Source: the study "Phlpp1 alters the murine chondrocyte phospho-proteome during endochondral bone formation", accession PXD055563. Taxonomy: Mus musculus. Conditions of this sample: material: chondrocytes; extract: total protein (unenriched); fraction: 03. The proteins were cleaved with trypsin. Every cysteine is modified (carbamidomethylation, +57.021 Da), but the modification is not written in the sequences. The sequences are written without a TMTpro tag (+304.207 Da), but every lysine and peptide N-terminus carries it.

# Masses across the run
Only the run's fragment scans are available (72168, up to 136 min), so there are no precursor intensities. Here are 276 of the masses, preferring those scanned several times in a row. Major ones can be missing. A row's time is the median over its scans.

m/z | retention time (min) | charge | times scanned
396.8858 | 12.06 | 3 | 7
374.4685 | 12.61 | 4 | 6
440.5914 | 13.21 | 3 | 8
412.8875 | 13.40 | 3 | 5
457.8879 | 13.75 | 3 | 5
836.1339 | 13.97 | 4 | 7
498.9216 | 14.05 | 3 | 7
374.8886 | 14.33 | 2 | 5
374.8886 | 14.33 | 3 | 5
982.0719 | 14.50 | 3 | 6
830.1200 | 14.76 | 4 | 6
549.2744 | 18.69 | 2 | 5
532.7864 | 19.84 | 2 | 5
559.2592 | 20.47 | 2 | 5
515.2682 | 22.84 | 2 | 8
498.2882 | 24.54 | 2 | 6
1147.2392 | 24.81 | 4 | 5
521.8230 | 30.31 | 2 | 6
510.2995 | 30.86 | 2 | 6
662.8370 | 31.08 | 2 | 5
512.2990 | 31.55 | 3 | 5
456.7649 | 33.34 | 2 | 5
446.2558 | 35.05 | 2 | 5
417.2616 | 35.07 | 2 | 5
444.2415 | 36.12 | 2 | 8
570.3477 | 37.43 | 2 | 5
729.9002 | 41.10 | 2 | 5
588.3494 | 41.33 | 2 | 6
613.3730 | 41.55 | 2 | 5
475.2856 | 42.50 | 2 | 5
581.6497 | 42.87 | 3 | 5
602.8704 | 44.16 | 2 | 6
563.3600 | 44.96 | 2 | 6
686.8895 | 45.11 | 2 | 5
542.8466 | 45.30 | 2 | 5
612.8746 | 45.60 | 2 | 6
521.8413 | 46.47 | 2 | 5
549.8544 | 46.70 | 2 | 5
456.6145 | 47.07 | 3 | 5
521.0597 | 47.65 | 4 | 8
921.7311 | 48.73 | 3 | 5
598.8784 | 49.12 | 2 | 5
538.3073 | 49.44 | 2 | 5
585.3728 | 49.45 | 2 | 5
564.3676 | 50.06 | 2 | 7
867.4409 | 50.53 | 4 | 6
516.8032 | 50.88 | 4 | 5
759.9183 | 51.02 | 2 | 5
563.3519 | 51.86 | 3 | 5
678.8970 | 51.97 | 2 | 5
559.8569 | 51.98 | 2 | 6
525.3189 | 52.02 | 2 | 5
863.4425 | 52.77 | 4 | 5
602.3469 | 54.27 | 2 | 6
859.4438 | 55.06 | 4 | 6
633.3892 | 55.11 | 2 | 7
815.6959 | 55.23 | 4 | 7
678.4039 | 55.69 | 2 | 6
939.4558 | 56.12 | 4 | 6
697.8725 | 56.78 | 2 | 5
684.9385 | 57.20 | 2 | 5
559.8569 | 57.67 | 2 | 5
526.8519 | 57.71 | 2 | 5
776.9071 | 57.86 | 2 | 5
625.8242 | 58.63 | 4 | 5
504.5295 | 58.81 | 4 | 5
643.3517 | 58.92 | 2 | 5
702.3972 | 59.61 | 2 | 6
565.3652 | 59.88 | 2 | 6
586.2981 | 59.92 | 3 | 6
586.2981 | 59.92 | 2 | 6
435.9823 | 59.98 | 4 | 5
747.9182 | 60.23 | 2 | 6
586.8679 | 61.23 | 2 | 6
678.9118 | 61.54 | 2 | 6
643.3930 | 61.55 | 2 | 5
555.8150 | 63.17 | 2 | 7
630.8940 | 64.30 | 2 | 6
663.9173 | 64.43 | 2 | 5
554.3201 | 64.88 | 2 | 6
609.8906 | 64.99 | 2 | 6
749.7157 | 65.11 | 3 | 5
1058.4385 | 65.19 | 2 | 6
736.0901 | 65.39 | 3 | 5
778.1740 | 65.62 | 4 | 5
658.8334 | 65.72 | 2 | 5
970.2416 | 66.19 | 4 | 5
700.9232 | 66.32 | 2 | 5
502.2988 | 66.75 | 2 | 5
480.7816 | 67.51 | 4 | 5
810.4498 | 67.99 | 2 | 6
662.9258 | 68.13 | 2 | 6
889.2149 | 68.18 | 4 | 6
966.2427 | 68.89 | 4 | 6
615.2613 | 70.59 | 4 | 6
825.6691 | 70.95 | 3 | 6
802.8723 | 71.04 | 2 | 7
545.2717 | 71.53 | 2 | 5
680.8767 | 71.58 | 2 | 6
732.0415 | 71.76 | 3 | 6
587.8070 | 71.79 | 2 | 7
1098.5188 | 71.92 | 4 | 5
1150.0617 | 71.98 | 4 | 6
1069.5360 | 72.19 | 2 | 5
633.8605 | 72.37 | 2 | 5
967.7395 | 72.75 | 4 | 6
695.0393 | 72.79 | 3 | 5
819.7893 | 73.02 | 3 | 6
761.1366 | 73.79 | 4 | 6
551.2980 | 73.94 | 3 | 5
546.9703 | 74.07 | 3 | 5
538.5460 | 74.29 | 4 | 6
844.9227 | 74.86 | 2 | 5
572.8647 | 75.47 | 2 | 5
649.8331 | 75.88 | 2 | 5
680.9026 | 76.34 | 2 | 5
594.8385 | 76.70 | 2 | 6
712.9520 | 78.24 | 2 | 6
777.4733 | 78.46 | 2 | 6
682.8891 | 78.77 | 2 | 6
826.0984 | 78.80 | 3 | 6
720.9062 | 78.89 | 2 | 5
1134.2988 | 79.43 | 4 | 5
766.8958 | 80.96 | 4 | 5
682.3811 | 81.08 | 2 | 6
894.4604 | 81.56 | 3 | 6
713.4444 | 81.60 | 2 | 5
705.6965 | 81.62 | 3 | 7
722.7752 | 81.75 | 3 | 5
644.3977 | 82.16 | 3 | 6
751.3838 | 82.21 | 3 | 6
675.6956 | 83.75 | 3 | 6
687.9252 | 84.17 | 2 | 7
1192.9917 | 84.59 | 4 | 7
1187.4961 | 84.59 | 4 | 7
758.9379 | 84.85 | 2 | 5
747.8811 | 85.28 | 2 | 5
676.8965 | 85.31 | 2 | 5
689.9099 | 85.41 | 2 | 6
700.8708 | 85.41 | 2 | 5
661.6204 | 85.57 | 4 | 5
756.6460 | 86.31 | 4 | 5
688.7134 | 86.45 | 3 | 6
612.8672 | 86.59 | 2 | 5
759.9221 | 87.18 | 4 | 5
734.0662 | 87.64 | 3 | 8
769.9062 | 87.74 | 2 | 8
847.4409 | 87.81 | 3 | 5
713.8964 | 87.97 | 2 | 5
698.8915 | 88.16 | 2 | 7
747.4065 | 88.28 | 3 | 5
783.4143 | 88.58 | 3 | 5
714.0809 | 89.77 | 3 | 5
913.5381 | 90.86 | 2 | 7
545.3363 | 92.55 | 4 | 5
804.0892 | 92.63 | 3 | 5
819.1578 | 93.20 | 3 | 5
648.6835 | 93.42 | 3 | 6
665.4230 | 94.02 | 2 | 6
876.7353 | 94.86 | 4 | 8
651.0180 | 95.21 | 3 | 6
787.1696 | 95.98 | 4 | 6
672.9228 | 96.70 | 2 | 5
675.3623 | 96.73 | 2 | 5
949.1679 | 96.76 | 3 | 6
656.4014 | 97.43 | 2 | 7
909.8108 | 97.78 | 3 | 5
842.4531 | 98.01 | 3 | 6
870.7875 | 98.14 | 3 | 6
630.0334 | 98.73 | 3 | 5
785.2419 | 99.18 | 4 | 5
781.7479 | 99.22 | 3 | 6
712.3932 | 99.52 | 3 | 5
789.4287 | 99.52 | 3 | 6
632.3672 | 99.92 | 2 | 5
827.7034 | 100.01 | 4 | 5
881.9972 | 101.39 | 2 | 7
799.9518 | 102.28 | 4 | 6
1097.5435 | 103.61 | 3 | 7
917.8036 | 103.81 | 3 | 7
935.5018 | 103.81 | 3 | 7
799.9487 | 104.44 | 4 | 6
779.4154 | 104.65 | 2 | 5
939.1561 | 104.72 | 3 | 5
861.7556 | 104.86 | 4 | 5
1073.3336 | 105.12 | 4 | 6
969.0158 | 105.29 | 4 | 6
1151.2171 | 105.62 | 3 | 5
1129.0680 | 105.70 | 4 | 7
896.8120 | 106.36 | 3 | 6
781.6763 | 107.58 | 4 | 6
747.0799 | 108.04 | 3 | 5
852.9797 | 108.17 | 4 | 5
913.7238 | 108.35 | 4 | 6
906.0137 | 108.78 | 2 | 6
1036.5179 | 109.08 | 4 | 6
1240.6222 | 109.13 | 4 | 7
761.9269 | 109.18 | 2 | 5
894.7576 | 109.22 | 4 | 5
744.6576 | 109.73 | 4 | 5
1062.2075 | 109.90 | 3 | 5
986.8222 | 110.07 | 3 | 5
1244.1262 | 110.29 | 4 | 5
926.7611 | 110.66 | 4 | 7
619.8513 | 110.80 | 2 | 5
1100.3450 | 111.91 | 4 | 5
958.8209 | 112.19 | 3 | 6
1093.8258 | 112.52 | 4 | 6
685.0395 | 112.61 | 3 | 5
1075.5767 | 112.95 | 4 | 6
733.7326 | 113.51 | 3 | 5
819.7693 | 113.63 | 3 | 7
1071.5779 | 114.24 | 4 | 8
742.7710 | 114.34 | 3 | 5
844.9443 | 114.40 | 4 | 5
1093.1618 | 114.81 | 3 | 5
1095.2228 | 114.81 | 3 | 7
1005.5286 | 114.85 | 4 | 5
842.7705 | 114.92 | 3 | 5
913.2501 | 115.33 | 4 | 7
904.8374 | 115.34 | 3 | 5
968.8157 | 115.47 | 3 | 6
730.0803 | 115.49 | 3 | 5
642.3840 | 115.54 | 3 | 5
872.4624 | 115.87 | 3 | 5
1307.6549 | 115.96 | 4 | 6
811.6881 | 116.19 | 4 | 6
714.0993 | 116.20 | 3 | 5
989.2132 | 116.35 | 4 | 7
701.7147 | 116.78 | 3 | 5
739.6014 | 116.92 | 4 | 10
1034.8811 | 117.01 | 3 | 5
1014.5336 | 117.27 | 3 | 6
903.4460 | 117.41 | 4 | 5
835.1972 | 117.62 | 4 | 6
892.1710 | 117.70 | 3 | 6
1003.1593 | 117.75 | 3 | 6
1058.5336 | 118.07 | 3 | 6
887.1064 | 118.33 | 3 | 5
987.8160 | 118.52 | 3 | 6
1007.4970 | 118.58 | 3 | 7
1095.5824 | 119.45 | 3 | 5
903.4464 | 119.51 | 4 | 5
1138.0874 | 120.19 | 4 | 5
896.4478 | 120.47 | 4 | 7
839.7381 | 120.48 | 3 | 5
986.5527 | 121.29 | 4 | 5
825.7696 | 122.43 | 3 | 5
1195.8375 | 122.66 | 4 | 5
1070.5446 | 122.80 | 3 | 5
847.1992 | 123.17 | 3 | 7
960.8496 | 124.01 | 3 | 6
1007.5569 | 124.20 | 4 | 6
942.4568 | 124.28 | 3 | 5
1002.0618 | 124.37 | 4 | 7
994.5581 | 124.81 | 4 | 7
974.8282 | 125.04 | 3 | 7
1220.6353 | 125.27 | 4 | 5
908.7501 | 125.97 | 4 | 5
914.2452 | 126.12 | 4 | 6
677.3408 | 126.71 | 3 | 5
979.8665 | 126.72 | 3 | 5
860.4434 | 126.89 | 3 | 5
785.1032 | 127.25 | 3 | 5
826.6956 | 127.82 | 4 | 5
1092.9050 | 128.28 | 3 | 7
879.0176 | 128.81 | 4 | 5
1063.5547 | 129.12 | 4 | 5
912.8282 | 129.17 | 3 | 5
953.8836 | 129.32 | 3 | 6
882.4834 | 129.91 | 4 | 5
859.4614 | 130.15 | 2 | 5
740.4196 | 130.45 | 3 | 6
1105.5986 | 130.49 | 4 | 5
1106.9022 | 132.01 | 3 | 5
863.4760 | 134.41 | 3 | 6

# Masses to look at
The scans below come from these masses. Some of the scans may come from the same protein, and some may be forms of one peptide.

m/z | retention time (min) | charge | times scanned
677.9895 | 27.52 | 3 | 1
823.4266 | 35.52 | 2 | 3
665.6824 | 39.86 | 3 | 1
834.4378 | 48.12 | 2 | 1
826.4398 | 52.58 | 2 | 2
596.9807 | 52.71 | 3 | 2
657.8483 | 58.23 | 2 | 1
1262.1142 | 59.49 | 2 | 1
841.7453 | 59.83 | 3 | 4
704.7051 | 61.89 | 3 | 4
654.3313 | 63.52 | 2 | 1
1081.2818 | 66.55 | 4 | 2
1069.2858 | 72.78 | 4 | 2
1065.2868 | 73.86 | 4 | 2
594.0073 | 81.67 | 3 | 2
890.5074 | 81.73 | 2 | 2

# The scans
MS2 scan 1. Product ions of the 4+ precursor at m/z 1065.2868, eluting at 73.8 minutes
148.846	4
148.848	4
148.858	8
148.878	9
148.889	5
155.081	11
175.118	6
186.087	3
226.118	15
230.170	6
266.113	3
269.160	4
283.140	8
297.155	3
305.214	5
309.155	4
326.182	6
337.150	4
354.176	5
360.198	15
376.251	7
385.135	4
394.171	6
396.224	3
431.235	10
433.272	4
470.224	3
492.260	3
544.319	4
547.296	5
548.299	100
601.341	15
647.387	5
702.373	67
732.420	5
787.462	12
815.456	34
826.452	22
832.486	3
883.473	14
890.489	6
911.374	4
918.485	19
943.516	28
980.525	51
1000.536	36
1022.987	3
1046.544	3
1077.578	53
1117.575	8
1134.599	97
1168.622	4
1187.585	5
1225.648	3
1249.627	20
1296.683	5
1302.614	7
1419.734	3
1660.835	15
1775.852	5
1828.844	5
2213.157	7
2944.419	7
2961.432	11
Peak labels:
175.118: y1 +R
360.198: y3 +GQ
431.235: y4 +A
544.319: y5 +L
601.341: y6 +G
826.452: y8 +PQ
883.473: y9 +G
980.525: y10 +P
1077.578: y11 +P
1134.599: y12 +G
1249.627: y13 +D
1419.734: y15 +GL
1660.835: y18 +GPS
1775.852: y19 +D
1022.987: y22 2+ +PGD
376.251: b1 +A
433.272: b2 +G
548.299: b3 +D
702.373: b5 +PG
815.456: b6 +L
943.516: b7 +Q
1000.536: b8 +G
1168.622: b10 +PA
1225.648: b11 +G
1296.683: b12 +A
1117.575: y12-NH3
2944.419: y28-H2O
787.462: a6
155.081: internal PG
186.087: internal QG
226.118: internal PQ
283.140: internal QGP
297.155: internal PAGA
309.155: internal GPPG
354.176: internal QGPA
385.135: internal PGDD
396.224: internal PGLQ
470.224: internal PSGLD
732.420: internal P[Oxidation]GEK
918.485: internal P[Oxidation]GEKGE
305.214: intact tag
Sequence: AGDPGLQGPAGAP[Oxidation]GEKGEPGDDGPSGLDGPPGPQGLAGQR
Probability correct: 0.55
Not ruled out: AGDPGLQGPAGAPGEKGEP[Oxidation]GDDGPSGLDGPPGPQGLAGQR, 0.10

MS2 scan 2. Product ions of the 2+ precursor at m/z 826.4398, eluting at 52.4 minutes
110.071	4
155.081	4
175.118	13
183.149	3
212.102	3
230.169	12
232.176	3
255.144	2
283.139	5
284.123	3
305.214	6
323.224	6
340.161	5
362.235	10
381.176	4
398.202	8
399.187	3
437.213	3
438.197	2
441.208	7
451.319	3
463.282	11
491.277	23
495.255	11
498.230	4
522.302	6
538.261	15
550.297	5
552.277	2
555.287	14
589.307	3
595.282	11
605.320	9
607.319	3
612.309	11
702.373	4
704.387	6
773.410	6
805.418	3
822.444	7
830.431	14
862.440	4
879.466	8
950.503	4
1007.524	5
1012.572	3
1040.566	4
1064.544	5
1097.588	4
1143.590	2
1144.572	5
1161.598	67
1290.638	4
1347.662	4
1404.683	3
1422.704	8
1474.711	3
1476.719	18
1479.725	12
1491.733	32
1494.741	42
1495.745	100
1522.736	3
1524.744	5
Peak labels:
175.118: y1 +R
555.287: y5
612.309: y6 +G
822.444: y8 +PI
879.466: y9 +G
950.503: y10 +A
1007.524: y11 +G
1064.544: y12 +G
1161.598: y13 +P
1290.638: y14 +E
362.235: b1 +G
491.277: b2 +E
702.373: b5 +PGG
773.410: b6 +A
830.431: b7 +G
1040.566: b9 +PI
1097.588: b10 +G
441.208: y4-NH3
538.261: y5-NH3
595.282: y6-NH3
805.418: y8-NH3
862.440: y9-NH3
495.255: y11-H2O 2+
1143.590: y13-H2O
1144.572: y13-NH3
463.282: a2
1012.572: a9
155.081: internal PG
212.102: internal PGG
283.139: internal PGGA
284.123: internal EPG
340.161: internal PGGAG
381.176: internal PPGE
437.213: internal PGGAGP
305.214: intact tag
Sequence: GEPGGAGPIGPPGER
Probability correct: 0.99

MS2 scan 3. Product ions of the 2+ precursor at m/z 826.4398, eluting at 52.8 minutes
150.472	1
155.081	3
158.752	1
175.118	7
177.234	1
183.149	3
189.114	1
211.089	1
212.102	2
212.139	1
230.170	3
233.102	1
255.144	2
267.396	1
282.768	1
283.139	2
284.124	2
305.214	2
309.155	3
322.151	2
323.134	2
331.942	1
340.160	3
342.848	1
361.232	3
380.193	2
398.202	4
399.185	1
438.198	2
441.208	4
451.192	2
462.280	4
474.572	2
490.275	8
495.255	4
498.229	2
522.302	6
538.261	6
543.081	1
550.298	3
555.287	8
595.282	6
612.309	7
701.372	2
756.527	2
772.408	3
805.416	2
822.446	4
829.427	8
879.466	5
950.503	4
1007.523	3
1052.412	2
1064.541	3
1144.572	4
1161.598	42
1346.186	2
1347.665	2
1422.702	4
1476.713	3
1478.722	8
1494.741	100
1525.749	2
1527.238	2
Same precursor as scan 2 and at about the same time. Recurring here: that scan's y5, y6, y8, y9, y10, y11, y12 and y13.
Peak labels:
175.118: y1 +R
555.287: y5
612.309: y6 +G
822.446: y8 +PI
879.466: y9 +G
950.503: y10 +A
1007.523: y11 +G
1064.541: y12 +G
1161.598: y13 +P
441.208: y4-NH3
538.261: y5-NH3
595.282: y6-NH3
805.416: y8-NH3
1144.572: y13-NH3
212.102: internal PGG
283.139: internal PGGA
284.124: internal EPG
309.155: internal GPPG
340.160: internal PGGAG
305.214: intact tag
Sequence: GEPGGAGPIGPPGER
Probability correct: 0.99

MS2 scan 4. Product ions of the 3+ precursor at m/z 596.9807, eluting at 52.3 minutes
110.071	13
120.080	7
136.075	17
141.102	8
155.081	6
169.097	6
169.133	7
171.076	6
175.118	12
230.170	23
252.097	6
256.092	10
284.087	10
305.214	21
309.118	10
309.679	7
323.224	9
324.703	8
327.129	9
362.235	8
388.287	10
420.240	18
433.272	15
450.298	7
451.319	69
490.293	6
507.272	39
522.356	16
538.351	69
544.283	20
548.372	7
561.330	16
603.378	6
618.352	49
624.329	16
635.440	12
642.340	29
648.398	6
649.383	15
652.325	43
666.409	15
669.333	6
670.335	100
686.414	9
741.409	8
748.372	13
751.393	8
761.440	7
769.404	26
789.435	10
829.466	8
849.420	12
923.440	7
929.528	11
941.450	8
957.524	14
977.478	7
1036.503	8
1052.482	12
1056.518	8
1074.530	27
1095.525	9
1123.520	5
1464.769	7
Peak labels:
175.118: y1 +R
544.283: y6
748.372: y8 +GF
849.420: y9 +T
977.478: y11 +GA
1074.530: y12 +P
362.235: b1 +G
433.272: b2 +A
561.330: b3 +Q
618.352: b4 +G
1056.518: y12-H2O
120.080: immonium F
305.214: intact tag
Sequence: GAQGPPGATGFP[Oxidation]GAAGR
Probability correct: 0.70

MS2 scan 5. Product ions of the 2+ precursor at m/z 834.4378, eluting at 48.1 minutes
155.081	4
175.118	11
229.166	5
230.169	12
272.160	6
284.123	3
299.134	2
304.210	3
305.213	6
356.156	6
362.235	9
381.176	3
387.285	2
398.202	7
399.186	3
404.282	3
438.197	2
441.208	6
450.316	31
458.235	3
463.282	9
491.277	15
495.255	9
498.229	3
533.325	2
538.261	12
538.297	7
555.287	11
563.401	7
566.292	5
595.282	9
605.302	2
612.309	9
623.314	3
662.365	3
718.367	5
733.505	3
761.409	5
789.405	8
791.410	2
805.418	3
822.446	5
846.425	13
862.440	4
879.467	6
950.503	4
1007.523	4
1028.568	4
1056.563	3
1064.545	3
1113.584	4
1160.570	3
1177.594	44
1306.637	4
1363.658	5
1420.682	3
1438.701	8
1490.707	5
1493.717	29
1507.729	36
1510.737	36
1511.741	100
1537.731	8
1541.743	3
Compared with scan 2, the neutral mass is about 16.00 Da heavier. The peaks in common include that scan's y1, y5, y6, y8, y9, y10, y11 and y12. Moved by the same mass: scan 2's b5 to 718.367, b6 to 789.405, b7 to 846.425, b9 to 1056.563, b10 to 1113.584.
Peak labels:
175.118: y1 +R
458.235: y4 +PGE
555.287: y5 +P
612.309: y6 +G
822.446: y8 +PI
879.467: y9 +G
950.503: y10 +A
1007.523: y11 +G
1064.545: y12 +G
1177.594: y13 +P[Oxidation]
1306.637: y14 +E
362.235: b1 +G
491.277: b2 +E
718.367: b5 +P[Oxidation]GG
789.405: b6 +A
846.425: b7 +G
1056.563: b9 +PI
1113.584: b10 +G
441.208: y4-NH3
538.261: y5-NH3
595.282: y6-NH3
805.418: y8-NH3
862.440: y9-NH3
1160.570: y13-NH3
463.282: a2
761.409: a6
1028.568: a9
284.123: internal PGE
299.134: internal P[Oxidation]GGA
356.156: internal P[Oxidation]GGAG
381.176: internal PPGE
305.213: intact tag
Sequence: GEP[Oxidation]GGAGPIGPPGER
Probability correct: 0.90

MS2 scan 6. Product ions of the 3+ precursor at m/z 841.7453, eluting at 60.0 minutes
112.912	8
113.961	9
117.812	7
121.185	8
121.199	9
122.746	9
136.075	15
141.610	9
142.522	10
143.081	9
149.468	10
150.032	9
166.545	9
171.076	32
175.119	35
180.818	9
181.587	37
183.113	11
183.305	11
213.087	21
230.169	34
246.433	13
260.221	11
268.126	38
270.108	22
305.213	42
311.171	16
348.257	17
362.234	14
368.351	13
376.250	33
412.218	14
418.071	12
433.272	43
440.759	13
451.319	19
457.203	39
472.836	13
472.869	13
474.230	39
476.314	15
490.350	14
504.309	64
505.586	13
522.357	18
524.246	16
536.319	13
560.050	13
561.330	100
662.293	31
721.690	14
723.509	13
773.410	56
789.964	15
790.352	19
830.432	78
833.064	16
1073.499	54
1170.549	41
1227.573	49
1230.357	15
Peak labels:
175.119: y1 +R
474.230: y4 +P[Oxidation]GE
662.293: y6 +GM
790.352: y7 +Q
1073.499: y10 +P[Oxidation]GL
1170.549: y11 +P
1227.573: y12 +G
362.234: b1 +G
433.272: b2 +A
504.309: b3 +A
561.330: b4 +G
773.410: b6 +PD
830.432: b7 +G
457.203: y4-NH3
476.314: a3
143.081: internal AA
171.076: internal P[Oxidation]G
213.087: internal PD
270.108: internal GPD
412.218: internal P[Oxidation]GLQ
524.246: internal PP[Oxidation]GAQG
305.213: intact tag
Sequence: GAAGPDGPP[Oxidation]GAQGPP[Oxidation]GLQGMP[Oxidation]GER
Probability correct: 0.70

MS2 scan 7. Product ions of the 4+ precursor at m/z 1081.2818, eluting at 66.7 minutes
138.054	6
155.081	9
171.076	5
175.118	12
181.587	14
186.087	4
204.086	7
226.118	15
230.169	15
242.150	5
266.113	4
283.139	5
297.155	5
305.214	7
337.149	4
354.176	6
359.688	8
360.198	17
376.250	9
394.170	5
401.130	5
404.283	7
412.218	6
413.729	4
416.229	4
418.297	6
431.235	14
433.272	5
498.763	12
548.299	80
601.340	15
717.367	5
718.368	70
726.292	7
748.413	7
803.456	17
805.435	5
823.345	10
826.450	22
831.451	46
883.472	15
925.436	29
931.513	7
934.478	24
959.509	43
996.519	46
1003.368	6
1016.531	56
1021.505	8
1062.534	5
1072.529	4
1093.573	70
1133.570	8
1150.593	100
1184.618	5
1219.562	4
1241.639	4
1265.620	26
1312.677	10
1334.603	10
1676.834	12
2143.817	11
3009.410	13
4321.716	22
Peak labels:
175.118: y1 +R
360.198: y3 +GQ
431.235: y4 +A
601.340: y6 +GL
826.450: y8 +PQ
413.729: y8 2+
883.472: y9 +G
996.519: y10 +P[Oxidation]
498.763: y10 2+
1093.573: y11 +P
1150.593: y12 +G
1265.620: y13 +D
376.250: b1 +A
433.272: b2 +G
548.299: b3 +D
718.368: b5 +P[Oxidation]G
831.451: b6 +L
959.509: b7 +Q
1016.531: b8 +G
1184.618: b10 +PA
1241.639: b11 +G
1312.677: b12 +A
1133.570: y12-NH3
803.456: a6
931.513: a7
155.081: internal GP
171.076: internal P[Oxidation]G
186.087: internal QG
226.118: internal PQ
242.150: internal LQ
283.139: internal QGP
297.155: internal PAGA
354.176: internal QGPA
401.130: internal P[Oxidation]GDD
412.218: internal P[Oxidation]GLQ
748.413: internal EKGE
305.214: intact tag
Sequence: AGDP[Oxidation]GLQGPAGAP[Oxidation]GEKGEP[Oxidation]GDDGP[Oxidation]SGLDGPP[Oxidation]GPQGLAGQR
Probability correct: 0.75

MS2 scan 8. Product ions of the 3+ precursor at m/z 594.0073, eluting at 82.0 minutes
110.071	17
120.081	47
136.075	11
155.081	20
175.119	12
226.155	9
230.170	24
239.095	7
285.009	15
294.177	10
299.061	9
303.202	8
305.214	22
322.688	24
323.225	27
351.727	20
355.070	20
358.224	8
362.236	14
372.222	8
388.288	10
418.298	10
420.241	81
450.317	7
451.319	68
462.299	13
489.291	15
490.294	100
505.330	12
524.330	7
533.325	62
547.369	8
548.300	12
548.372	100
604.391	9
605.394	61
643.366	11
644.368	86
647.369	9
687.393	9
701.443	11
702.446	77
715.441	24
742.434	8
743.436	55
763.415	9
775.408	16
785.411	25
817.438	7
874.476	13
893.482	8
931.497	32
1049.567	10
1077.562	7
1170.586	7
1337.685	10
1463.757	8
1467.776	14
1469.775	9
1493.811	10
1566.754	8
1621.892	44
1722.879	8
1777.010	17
Peak labels:
451.319: y1 +K
548.372: y2 +P
605.394: y3 +G
303.202: y3 2+
702.446: y4 +P
351.727: y4 2+
362.236: b1 +G
490.294: b2 +Q
644.368: b4 +PG
743.436: b5 +V
874.476: b6 +M
931.497: b7 +G
462.299: a2
715.441: a5
155.081: internal PG
120.081: immonium F
305.214: intact tag
Sequence: GQPGVMGFPGPK
Probability correct: 0.99

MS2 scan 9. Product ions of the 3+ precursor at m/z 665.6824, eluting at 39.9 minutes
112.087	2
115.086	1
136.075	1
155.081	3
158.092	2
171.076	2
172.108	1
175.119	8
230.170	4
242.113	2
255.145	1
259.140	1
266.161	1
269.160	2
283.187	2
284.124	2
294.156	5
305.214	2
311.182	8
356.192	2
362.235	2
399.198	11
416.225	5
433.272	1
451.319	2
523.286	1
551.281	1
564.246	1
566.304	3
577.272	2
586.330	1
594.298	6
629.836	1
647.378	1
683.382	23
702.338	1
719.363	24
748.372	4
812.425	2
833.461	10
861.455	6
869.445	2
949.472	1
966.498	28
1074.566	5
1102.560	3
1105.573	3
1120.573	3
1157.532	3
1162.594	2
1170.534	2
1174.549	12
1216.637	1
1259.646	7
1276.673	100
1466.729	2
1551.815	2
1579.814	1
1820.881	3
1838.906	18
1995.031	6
Peak labels:
175.119: y1 +R
416.225: y4 +P[Oxidation]GA
586.330: y6 +GL
683.382: y7 +P
812.425: y8 +E
869.445: y9 +G
966.498: y10 +P
1276.673: y13 +PGR
362.235: b1 +G
433.272: b2 +A
719.363: b5 +NGD
1466.729: b13
1579.814: b14 +L
158.092: y1-NH3
399.198: y4-NH3
949.472: y10-NH3
1105.573: y11-NH3
1162.594: y12-NH3
1259.646: y13-NH3
629.836: y13-H2O 2+
702.338: b5-NH3
1551.815: a14
1995.031: parent
155.081: internal PG
171.076: internal P[Oxidation]G
242.113: internal P[Oxidation]GA
284.124: internal PGE
311.182: internal PGR
551.281: internal PGEPGL
594.298: internal PGRPGE
112.087: immonium R-NH3
305.214: intact tag
Sequence: GANGDPGRPGEPGLP[Oxidation]GAR
Probability correct: 0.70

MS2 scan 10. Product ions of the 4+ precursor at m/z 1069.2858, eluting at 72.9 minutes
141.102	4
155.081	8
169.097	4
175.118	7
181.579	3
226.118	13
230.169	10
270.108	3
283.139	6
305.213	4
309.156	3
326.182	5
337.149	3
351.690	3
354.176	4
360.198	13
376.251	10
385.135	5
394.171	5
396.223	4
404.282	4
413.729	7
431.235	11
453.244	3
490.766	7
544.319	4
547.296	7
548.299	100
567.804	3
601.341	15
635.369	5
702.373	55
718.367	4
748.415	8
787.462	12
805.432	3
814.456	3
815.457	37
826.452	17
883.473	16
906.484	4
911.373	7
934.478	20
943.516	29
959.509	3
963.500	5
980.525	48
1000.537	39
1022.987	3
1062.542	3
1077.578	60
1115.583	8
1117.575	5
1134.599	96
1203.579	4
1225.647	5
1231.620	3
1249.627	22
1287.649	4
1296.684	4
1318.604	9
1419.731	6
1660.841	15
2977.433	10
Peak labels:
175.118: y1 +R
360.198: y3 +GQ
431.235: y4 +A
544.319: y5 +L
601.341: y6 +G
826.452: y8 +PQ
413.729: y8 2+
883.473: y9 +G
980.525: y10 +P
490.766: y10 2+
1077.578: y11 +P
1134.599: y12 +G
567.804: y12 2+
1249.627: y13 +D
1419.731: y15 +GL
1660.841: y18 +GPS
376.251: b1 +A
548.299: b3 +GD
702.373: b5 +PG
815.457: b6 +L
943.516: b7 +Q
1000.537: b8 +G
1225.647: b11 +PAG
1296.684: b12 +A
963.500: y10-NH3
1117.575: y12-NH3
1231.620: y13-H2O
787.462: a6
141.102: internal PA-CO
155.081: internal PG
169.097: internal PA
226.118: internal PQ
270.108: internal GDP
283.139: internal QGP
309.156: internal GPPG
354.176: internal QGPA
385.135: internal DDGP
396.223: internal PGLQ
453.244: internal PGLQG
748.415: internal EKGE
305.213: intact tag
Sequence: AGDPGLQGPAGAP[Oxidation]GEKGEP[Oxidation]GDDGPSGLDGPPGPQGLAGQR
Probability correct: 0.60

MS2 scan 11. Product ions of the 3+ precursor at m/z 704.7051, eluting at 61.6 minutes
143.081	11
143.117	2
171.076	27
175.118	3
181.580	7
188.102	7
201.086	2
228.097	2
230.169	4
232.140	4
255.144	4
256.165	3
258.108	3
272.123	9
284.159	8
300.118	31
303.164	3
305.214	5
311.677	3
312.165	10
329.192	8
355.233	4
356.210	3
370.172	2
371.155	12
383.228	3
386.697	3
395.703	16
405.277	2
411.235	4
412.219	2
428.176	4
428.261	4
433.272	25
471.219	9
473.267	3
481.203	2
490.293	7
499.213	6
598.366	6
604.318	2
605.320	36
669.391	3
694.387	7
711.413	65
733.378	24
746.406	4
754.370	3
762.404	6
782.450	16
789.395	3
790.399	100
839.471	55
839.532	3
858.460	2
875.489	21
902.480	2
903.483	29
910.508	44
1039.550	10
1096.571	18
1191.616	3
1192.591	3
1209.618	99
Peak labels:
175.118: y1 +R
329.192: y3 +GP
428.261: y4 +V
598.366: y6 +GL
711.413: y7 +P[Oxidation]
356.210: y7 2+
782.450: y8 +A
839.471: y9 +G
910.508: y10 +A
1039.550: y11 +E
1096.571: y12 +G
1209.618: y13 +P[Oxidation]
433.272: b1 +Q
490.293: b2 +G
605.320: b3 +D
733.378: b4 +Q
790.399: b5 +G
903.483: b6 +I
255.144: y2-NH3
312.165: y3-NH3
411.235: y4-NH3
694.387: y7-NH3
1191.616: y13-H2O
1192.591: y13-NH3
473.267: b2-NH3
405.277: a1
762.404: a5
875.489: a6
143.081: internal P[Oxidation]G-CO
171.076: internal P[Oxidation]G
201.086: internal EA
258.108: internal GEA
284.159: internal GIP[Oxidation]
300.118: internal P[Oxidation]GE
371.155: internal P[Oxidation]GEA
383.228: internal P[Oxidation]GLV
412.219: internal QGIP[Oxidation]
428.176: internal P[Oxidation]GEAG
499.213: internal P[Oxidation]GEAGA
305.214: intact tag
Sequence: QGDQGIP[Oxidation]GEAGAP[Oxidation]GLVGPR
Probability correct: 0.90

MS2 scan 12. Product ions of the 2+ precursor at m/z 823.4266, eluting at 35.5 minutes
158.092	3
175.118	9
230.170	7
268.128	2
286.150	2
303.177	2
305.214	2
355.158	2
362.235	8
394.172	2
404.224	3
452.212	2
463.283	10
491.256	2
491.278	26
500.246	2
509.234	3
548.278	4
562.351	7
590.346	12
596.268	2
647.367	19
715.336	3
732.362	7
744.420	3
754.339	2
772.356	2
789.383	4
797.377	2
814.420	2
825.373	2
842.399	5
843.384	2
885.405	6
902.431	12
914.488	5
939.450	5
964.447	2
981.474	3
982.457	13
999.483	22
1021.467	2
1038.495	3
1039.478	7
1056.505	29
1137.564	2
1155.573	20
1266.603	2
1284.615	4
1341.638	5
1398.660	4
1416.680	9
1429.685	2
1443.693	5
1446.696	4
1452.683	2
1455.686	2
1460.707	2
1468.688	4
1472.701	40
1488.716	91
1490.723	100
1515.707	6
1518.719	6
Peak labels:
175.118: y1 +R
303.177: y3 +GA
404.224: y4 +T
491.256: y5 +S
548.278: y6 +G
732.362: y8 +PS
789.383: y9 +G
902.431: y10 +P[Oxidation]
999.483: y11 +P
500.246: y11 2+
1056.505: y12 +G
1155.573: y13 +V
1284.615: y14 +E
362.235: b1 +G
491.278: b2 +E
590.346: b3 +V
647.367: b4 +G
744.420: b5 +P
914.488: b7 +P[Oxidation]G
158.092: y1-NH3
286.150: y3-NH3
715.336: y8-NH3
772.356: y9-NH3
885.405: y10-NH3
981.474: y11-H2O
982.457: y11-NH3
1038.495: y12-H2O
1039.478: y12-NH3
1266.603: y14-H2O
463.283: a2
562.351: a3
814.420: parent-H2O 2+
268.128: internal GPP[Oxidation]
355.158: internal P[Oxidation]GPS
452.212: internal PP[Oxidation]GPS
509.234: internal PP[Oxidation]GPSG
305.214: intact tag
Sequence: GEVGPP[Oxidation]GPSGSTGAR
Probability correct: 0.90

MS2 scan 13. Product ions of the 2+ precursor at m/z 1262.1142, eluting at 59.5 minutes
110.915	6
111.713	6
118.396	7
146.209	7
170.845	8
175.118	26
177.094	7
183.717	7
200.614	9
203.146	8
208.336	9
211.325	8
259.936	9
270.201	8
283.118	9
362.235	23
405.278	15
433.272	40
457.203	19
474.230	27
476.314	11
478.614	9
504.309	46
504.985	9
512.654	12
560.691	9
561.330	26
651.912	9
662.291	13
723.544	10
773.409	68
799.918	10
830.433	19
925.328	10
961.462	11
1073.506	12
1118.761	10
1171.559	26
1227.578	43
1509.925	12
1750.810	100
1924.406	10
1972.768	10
Peak labels:
175.118: y1 +R
474.230: y4 +P[Oxidation]GE
662.291: y6 +GM
1073.506: y10
1227.578: y12 +GP
1750.810: y18
362.235: b1 +G
433.272: b2 +A
504.309: b3 +A
561.330: b4 +G
773.409: b6 +PD
830.433: b7 +G
457.203: y4-NH3
405.278: a2
476.314: a3
Sequence: GAAGPDGPP[Oxidation]GAQGPP[Oxidation]GLQGMP[Oxidation]GER
Probability correct: 0.35

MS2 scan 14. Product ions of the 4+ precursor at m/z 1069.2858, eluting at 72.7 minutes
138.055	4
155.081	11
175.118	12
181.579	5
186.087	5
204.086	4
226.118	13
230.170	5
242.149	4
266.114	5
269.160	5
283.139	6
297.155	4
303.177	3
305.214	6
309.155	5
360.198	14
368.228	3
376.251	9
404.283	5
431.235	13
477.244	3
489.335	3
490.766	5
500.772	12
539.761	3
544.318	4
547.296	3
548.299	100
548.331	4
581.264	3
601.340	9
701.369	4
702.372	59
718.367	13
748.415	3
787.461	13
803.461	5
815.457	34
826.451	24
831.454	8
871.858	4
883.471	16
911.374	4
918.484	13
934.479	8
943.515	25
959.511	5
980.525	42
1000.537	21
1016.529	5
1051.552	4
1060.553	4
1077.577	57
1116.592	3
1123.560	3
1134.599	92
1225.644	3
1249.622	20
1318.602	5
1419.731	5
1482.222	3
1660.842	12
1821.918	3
Peak labels:
175.118: y1 +R
303.177: y2 +Q
360.198: y3 +G
431.235: y4 +A
544.318: y5 +L
601.340: y6 +G
826.451: y8 +PQ
883.471: y9 +G
980.525: y10 +P
490.766: y10 2+
1077.577: y11 +P
1134.599: y12 +G
1249.622: y13 +D
1419.731: y15 +GL
1660.842: y18 +GPS
376.251: b1 +A
548.299: b3 +GD
702.372: b5 +PG
815.457: b6 +L
943.515: b7 +Q
1000.537: b8 +G
1225.644: b11 +PAG
1060.553: y11-NH3
701.369: y15-H2O 2+
787.461: a6
155.081: internal PG
186.087: internal QG
226.118: internal PQ
242.149: internal LQ
283.139: internal QGP
297.155: internal PAGA
309.155: internal GPPG
477.244: internal PPGPQ
748.415: internal EKGE
918.484: internal P[Oxidation]GEKGE
305.214: intact tag
Sequence: AGDPGLQGPAGAP[Oxidation]GEKGEP[Oxidation]GDDGPSGLDGPPGPQGLAGQR
Probability correct: 0.60

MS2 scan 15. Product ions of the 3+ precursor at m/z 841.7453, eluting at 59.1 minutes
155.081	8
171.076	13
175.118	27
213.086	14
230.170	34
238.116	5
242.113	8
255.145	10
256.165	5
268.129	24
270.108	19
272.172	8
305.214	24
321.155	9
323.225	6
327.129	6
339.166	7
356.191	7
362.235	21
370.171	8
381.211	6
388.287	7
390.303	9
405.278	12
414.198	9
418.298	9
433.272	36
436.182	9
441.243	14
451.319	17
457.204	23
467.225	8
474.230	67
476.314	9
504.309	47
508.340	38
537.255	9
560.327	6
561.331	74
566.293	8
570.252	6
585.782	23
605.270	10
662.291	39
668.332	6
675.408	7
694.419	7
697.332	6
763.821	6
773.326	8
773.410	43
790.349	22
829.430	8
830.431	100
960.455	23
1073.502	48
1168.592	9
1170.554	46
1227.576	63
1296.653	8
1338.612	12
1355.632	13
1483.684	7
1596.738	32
Peak labels:
175.118: y1 +R
474.230: y4 +P[Oxidation]GE
605.270: y5 +M
662.291: y6 +G
790.349: y7 +Q
960.455: y9 +GL
1073.502: y10 +P[Oxidation]
537.255: y10 2+
1170.554: y11 +P
585.782: y11 2+
1227.576: y12 +G
1355.632: y13 +Q
1483.684: y15 +GA
1596.738: y16 +P[Oxidation]
362.235: b1 +G
433.272: b2 +A
504.309: b3 +A
561.331: b4 +G
773.410: b6 +PD
830.431: b7 +G
1168.592: b11
1296.653: b12 +Q
457.204: y4-NH3
773.326: y7-NH3
1338.612: y13-NH3
405.278: a2
476.314: a3
155.081: internal GP
171.076: internal P[Oxidation]G
213.086: internal PD
242.113: internal P[Oxidation]GA
268.129: internal GPP[Oxidation]
270.108: internal GPD
327.129: internal GPDG
339.166: internal PP[Oxidation]GA
356.191: internal GLQG
370.171: internal P[Oxidation]GAQ
381.211: internal PP[Oxidation]GL
467.225: internal PP[Oxidation]GAQ
566.293: internal PP[Oxidation]GLQG
305.214: intact tag
Sequence: GAAGPDGPP[Oxidation]GAQGPP[Oxidation]GLQGMP[Oxidation]GER
Probability correct: 0.75

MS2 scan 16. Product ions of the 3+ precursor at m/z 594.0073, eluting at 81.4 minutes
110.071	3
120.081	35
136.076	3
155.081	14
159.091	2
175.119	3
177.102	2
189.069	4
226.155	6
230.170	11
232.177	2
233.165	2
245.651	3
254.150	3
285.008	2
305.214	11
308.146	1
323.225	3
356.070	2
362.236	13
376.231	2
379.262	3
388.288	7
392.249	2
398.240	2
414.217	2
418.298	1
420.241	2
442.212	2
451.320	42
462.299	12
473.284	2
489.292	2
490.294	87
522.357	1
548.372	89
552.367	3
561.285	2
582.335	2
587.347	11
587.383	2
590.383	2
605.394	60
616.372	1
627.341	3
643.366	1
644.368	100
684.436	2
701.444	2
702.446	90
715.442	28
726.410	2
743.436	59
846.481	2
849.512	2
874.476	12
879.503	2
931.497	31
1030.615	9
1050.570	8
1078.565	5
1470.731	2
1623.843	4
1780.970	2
Same precursor as scan 8. The peaks in common include that scan's b4, b5, b6, b7, y1, y2, y3 and y4.
Peak labels:
451.320: y1 +K
548.372: y2 +P
605.394: y3 +G
702.446: y4 +P
849.512: y5 +F
362.236: b1 +G
490.294: b2 +Q
587.347: b3 +P
644.368: b4 +G
743.436: b5 +V
874.476: b6 +M
931.497: b7 +G
1078.565: b8 +F
587.383: y3-H2O
684.436: y4-H2O
627.341: b4-NH3
726.410: b5-NH3
462.299: a2
616.372: a4
715.442: a5
846.481: a6
1050.570: a8
155.081: internal PG
189.069: internal MG
254.150: internal PGV
442.212: internal PGVMG
120.081: immonium F
305.214: intact tag
Sequence: GQPGVMGFPGPK
Probability correct: 0.99

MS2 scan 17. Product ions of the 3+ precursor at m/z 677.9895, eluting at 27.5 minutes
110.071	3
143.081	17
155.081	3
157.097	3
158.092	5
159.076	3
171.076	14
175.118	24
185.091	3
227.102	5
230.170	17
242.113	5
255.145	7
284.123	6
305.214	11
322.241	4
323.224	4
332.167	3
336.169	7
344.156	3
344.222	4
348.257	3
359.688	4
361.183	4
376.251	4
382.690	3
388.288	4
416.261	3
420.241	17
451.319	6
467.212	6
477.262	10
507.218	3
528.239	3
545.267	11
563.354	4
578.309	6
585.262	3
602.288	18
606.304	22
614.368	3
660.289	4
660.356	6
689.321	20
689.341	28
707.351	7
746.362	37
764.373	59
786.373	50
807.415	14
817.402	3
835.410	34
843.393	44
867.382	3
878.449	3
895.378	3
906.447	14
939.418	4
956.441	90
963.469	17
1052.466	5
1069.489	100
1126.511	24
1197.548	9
Peak labels:
175.118: y1 +R
361.183: y3 +GE
545.267: y5 +P[Oxidation]A
602.288: y6 +G
689.321: y7 +S
786.373: y8 +P
843.393: y9 +G
956.441: y10 +P[Oxidation]
1069.489: y11 +P[Oxidation]
1126.511: y12 +G
1197.548: y13 +A
420.241: b1 +D
477.262: b2 +G
606.304: b3 +E
707.351: b4 +T
764.373: b5 +G
835.410: b6 +A
906.447: b7 +A
963.469: b8 +G
158.092: y1-NH3
344.156: y3-NH3
528.239: y5-NH3
585.262: y6-NH3
939.418: y10-NH3
1052.466: y11-NH3
689.341: b4-H2O
746.362: b5-H2O
817.402: b6-H2O
578.309: a3
807.415: a6
878.449: a7
143.081: internal AA
155.081: internal GP
157.097: internal PS-CO
159.076: internal TG
171.076: internal GP[Oxidation]
185.091: internal PS
227.102: internal P[Oxidation]P[Oxidation]
242.113: internal AGP[Oxidation]
284.123: internal GP[Oxidation]P[Oxidation]
305.214: intact tag
Sequence: DGETGAAGP[Oxidation]P[Oxidation]GPSGP[Oxidation]AGER
Probability correct: 0.75

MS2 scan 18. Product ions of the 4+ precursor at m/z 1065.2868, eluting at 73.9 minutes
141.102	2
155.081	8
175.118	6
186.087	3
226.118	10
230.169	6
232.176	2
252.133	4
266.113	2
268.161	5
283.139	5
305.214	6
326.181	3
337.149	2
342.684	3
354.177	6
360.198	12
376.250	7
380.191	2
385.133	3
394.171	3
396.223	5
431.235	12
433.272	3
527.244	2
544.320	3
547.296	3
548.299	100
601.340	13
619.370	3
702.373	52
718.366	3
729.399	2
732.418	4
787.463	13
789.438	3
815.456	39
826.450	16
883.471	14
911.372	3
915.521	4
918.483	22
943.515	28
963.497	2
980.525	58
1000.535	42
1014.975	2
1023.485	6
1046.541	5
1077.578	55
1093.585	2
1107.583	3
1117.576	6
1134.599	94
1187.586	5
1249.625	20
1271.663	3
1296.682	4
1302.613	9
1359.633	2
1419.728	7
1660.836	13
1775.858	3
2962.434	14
Peak labels:
175.118: y1 +R
360.198: y3 +GQ
431.235: y4 +A
544.320: y5 +L
601.340: y6 +G
729.399: y7 +Q
826.450: y8 +P
883.471: y9 +G
980.525: y10 +P
1077.578: y11 +P
1134.599: y12 +G
1249.625: y13 +D
1419.728: y15 +GL
1660.836: y18 +GPS
1775.858: y19 +D
2962.434: y28
376.250: b1 +A
433.272: b2 +G
548.299: b3 +D
702.373: b5 +PG
815.456: b6 +L
943.515: b7 +Q
1000.535: b8 +G
1296.682: b12
1107.583: b18 2+
963.497: y10-NH3
1117.576: y12-NH3
787.463: a6
915.521: a7
155.081: internal PG
186.087: internal QG
226.118: internal PQ
252.133: internal GPP
283.139: internal QGP
354.177: internal QGPA
380.191: internal PGPQ
385.133: internal PGDD
396.223: internal PGLQ
527.244: internal PSGLDG
619.370: internal GEK
732.418: internal P[Oxidation]GEK
789.438: internal P[Oxidation]GEKG
918.483: internal P[Oxidation]GEKGE
305.214: intact tag
Sequence: AGDPGLQGPAGAP[Oxidation]GEKGEPGDDGPSGLDGPPGPQGLAGQR
Probability correct: 0.60
Not ruled out: AGDPGLQGPAGAPGEKGEP[Oxidation]GDDGPSGLDGPPGPQGLAGQR, 0.10

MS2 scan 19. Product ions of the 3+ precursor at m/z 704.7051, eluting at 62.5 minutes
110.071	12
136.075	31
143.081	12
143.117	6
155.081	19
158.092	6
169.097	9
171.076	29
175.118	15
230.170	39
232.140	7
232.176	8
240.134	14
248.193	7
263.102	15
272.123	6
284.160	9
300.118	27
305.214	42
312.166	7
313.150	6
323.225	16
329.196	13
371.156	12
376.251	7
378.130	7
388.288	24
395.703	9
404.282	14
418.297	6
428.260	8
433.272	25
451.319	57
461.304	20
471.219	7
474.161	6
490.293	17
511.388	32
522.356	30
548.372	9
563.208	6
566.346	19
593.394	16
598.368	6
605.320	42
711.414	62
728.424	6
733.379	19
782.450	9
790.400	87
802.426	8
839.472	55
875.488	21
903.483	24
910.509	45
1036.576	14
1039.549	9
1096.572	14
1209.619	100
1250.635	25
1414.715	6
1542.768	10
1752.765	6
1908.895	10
Same precursor as scan 11. The peaks in common include that scan's y6, y7, y8, y9, y10, y11, y12 and y13.
Peak labels:
175.118: y1 +R
329.196: y3 +GP
428.260: y4 +V
598.368: y6 +GL
711.414: y7 +P[Oxidation]
782.450: y8 +A
839.472: y9 +G
910.509: y10 +A
1039.549: y11 +E
1096.572: y12 +G
1209.619: y13 +P[Oxidation]
433.272: b1 +Q
490.293: b2 +G
605.320: b3 +D
733.379: b4 +Q
790.400: b5 +G
903.483: b6 +I
158.092: y1-NH3
312.166: y3-NH3
875.488: a6
143.081: internal P[Oxidation]G-CO
155.081: internal GP
171.076: internal P[Oxidation]G
284.160: internal GIP[Oxidation]
300.118: internal P[Oxidation]GE
313.150: internal AGAP[Oxidation]
371.156: internal P[Oxidation]GEA
305.214: intact tag
Sequence: QGDQGIP[Oxidation]GEAGAP[Oxidation]GLVGPR
Probability correct: 0.90

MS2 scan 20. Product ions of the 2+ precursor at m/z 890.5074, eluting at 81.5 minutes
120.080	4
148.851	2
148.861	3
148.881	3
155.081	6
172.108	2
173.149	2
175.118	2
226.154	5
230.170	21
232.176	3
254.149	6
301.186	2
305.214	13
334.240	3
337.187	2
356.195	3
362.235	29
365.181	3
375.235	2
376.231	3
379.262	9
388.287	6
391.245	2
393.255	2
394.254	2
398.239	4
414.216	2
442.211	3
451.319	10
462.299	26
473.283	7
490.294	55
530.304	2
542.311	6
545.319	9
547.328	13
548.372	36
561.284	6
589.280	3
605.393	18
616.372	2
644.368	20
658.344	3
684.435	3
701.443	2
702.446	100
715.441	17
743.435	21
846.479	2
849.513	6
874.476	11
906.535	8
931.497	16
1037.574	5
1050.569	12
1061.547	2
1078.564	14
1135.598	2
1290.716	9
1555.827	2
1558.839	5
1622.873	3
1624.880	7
The same neutral mass as scan 8, in a different charge state. Recurring here: that scan's b4, b5, b6, b7, y1, y2, y3 and y4.
Peak labels:
451.319: y1 +K
548.372: y2 +P
605.393: y3 +G
702.446: y4 +P
849.513: y5 +F
906.535: y6 +G
1037.574: y7 +M
1290.716: y10 +PGV
362.235: b1 +G
490.294: b2 +Q
644.368: b4 +PG
743.435: b5 +V
874.476: b6 +M
931.497: b7 +G
1078.564: b8 +F
684.435: y4-H2O
1061.547: b8-NH3
334.240: a1
462.299: a2
616.372: a4
715.441: a5
846.479: a6
1050.569: a8
155.081: internal PG
254.149: internal PGV
442.211: internal PGVMG
589.280: internal PGVMGF
120.080: immonium F
305.214: intact tag
Sequence: GQPGVMGFPGPK
Probability correct: 0.99

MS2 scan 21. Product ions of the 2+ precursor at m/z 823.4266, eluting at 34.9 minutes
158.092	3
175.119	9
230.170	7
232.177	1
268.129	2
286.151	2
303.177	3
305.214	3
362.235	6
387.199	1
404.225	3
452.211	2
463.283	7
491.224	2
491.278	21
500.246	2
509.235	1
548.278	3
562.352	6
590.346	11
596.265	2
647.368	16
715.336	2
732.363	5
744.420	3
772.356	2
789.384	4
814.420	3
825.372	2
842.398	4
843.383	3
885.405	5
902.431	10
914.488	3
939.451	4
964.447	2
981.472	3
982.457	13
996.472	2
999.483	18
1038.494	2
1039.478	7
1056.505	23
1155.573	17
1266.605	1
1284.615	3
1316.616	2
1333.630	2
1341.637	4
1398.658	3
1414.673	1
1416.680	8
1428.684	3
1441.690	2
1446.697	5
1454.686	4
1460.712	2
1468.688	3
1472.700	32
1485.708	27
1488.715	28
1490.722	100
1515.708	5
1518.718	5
The same precursor as scan 12. Shared peaks include that scan's y6, y8, y9, y10, y11, y11 2+, y12 and y14.
Peak labels:
175.119: y1 +R
303.177: y3 +GA
404.225: y4 +T
548.278: y6 +GS
732.363: y8 +PS
789.384: y9 +G
902.431: y10 +P[Oxidation]
999.483: y11 +P
500.246: y11 2+
1056.505: y12 +G
1284.615: y14 +EV
362.235: b1 +G
491.278: b2 +E
590.346: b3 +V
647.368: b4 +G
744.420: b5 +P
914.488: b7 +P[Oxidation]G
158.092: y1-NH3
286.151: y3-NH3
387.199: y4-NH3
715.336: y8-NH3
772.356: y9-NH3
885.405: y10-NH3
981.472: y11-H2O
982.457: y11-NH3
1038.494: y12-H2O
1039.478: y12-NH3
1266.605: y14-H2O
463.283: a2
562.352: a3
814.420: parent-H2O 2+
268.129: internal GPP[Oxidation]
452.211: internal PP[Oxidation]GPS
509.235: internal PP[Oxidation]GPSG
305.214: intact tag
Sequence: GEVGPP[Oxidation]GPSGSTGAR
Probability correct: 0.90

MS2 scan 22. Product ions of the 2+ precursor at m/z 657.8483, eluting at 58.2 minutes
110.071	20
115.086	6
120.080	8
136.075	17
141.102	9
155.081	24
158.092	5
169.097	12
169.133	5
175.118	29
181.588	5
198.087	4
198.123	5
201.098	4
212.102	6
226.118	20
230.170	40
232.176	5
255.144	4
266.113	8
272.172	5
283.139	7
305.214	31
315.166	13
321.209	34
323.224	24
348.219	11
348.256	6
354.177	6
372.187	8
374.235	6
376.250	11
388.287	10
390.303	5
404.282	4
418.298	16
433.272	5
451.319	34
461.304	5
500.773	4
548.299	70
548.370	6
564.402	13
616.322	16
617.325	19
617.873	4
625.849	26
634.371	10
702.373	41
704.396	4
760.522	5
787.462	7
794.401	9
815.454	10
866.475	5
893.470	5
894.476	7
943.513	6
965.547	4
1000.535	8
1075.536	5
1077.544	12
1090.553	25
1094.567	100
Peak labels:
315.166: y4
372.187: y5 +G
376.250: b1 +A
433.272: b2 +G
548.299: b3 +D
702.373: b5 +PG
815.454: b6 +L
943.513: b7 +Q
1000.535: b8 +G
348.256: a1
787.462: a6
305.214: intact tag
Sequence: AGDPGLQGPAGA
Probability correct: 0.90

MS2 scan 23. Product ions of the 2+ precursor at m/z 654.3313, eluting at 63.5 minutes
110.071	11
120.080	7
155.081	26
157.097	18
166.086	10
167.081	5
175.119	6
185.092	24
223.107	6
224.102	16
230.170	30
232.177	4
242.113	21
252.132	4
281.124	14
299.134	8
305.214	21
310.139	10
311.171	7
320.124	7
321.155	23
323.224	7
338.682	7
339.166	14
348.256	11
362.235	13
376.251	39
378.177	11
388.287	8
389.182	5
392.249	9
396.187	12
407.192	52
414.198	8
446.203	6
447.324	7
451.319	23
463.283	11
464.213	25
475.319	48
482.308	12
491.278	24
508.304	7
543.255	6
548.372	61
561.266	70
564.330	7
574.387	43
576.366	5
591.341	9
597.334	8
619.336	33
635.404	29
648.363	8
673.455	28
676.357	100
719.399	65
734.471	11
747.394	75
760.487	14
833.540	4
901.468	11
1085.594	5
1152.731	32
Peak labels:
166.086: y1 +F
223.107: y2 +G
310.139: y3 +S
407.192: y4 +P
464.213: y5 +G
561.266: y6 +P
362.235: b1 +G
491.278: b2 +E
619.336: b3 +Q
676.357: b4 +G
747.394: b5 +A
901.468: b7 +PG
389.182: y4-H2O
446.203: y5-H2O
543.255: y6-H2O
463.283: a2
591.341: a3
648.363: a4
719.399: a5
224.102: internal GPS-H2O
242.113: internal GPS
252.132: internal PGP
299.134: internal GPSG
339.166: internal PGPS
396.187: internal PGPSG
120.080: immonium F
305.214: intact tag
Sequence: GEQGAPGPSGF
Probability correct: 0.99

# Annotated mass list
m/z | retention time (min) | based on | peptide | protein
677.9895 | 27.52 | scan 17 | DGETGAAGP[Oxidation]P[Oxidation]GPSGP[Oxidation]AGER (uncertain) | Col2a1, if the peptide is right
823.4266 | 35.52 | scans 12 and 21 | GEVGPP[Oxidation]GPSGSTGAR | Col2a1
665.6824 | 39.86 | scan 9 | GANGDPGRPGEPGLP[Oxidation]GAR (uncertain) | Col2a1, if the peptide is right
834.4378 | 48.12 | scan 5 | GEP[Oxidation]GGAGPIGPPGER | Col2a1
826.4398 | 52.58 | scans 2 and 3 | GEPGGAGPIGPPGER | Col2a1
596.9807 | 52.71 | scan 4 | GAQGPPGATGFP[Oxidation]GAAGR (uncertain) | Col2a1, if the peptide is right
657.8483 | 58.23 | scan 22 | AGDPGLQGPAGA | Col2a1
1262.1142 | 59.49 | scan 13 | GAAGPDGPP[Oxidation]GAQGPP[Oxidation]GLQGMP[Oxidation]GER (only a guess) | Col2a1, if the peptide is right
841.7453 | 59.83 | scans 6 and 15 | GAAGPDGPP[Oxidation]GAQGPP[Oxidation]GLQGMP[Oxidation]GER (uncertain) | Col2a1, if the peptide is right
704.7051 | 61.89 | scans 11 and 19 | QGDQGIP[Oxidation]GEAGAP[Oxidation]GLVGPR | Col2a1
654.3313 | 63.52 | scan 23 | GEQGAPGPSGF | Col2a1
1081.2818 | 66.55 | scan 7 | AGDP[Oxidation]GLQGPAGAP[Oxidation]GEKGEP[Oxidation]GDDGP[Oxidation]SGLDGPP[Oxidation]GPQGLAGQR (uncertain) | Col2a1, if the peptide is right
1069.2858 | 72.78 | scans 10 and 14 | AGDPGLQGPAGAP[Oxidation]GEKGEP[Oxidation]GDDGPSGLDGPPGPQGLAGQR (uncertain) | Col2a1, if the peptide is right
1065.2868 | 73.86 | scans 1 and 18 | AGDPGLQGPAGAP[Oxidation]GEKGEPGDDGPSGLDGPPGPQGLAGQR (uncertain) | Col2a1, if the peptide is right
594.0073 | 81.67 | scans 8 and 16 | GQPGVMGFPGPK | Col2a1 (or a close relative)
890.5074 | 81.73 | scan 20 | GQPGVMGFPGPK | Col2a1 (or a close relative)

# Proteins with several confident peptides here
- Scans 2, 3, 5, 8, 11, 12, 16, 19, 20, 21, 22 and 23: 6 peptides of Collagen alpha-1(II) chain (Col2a1, P28481). These scans cover residues 495-509, 597-608, 654-664, 680-698, 804-818 and 941-952 of its 1487 residues. 1 of the peptides could also come from a close relative. Scans 1, 4, 6, 7, 9, 10, 13, 14, 15, 17 and 18 may belong here too.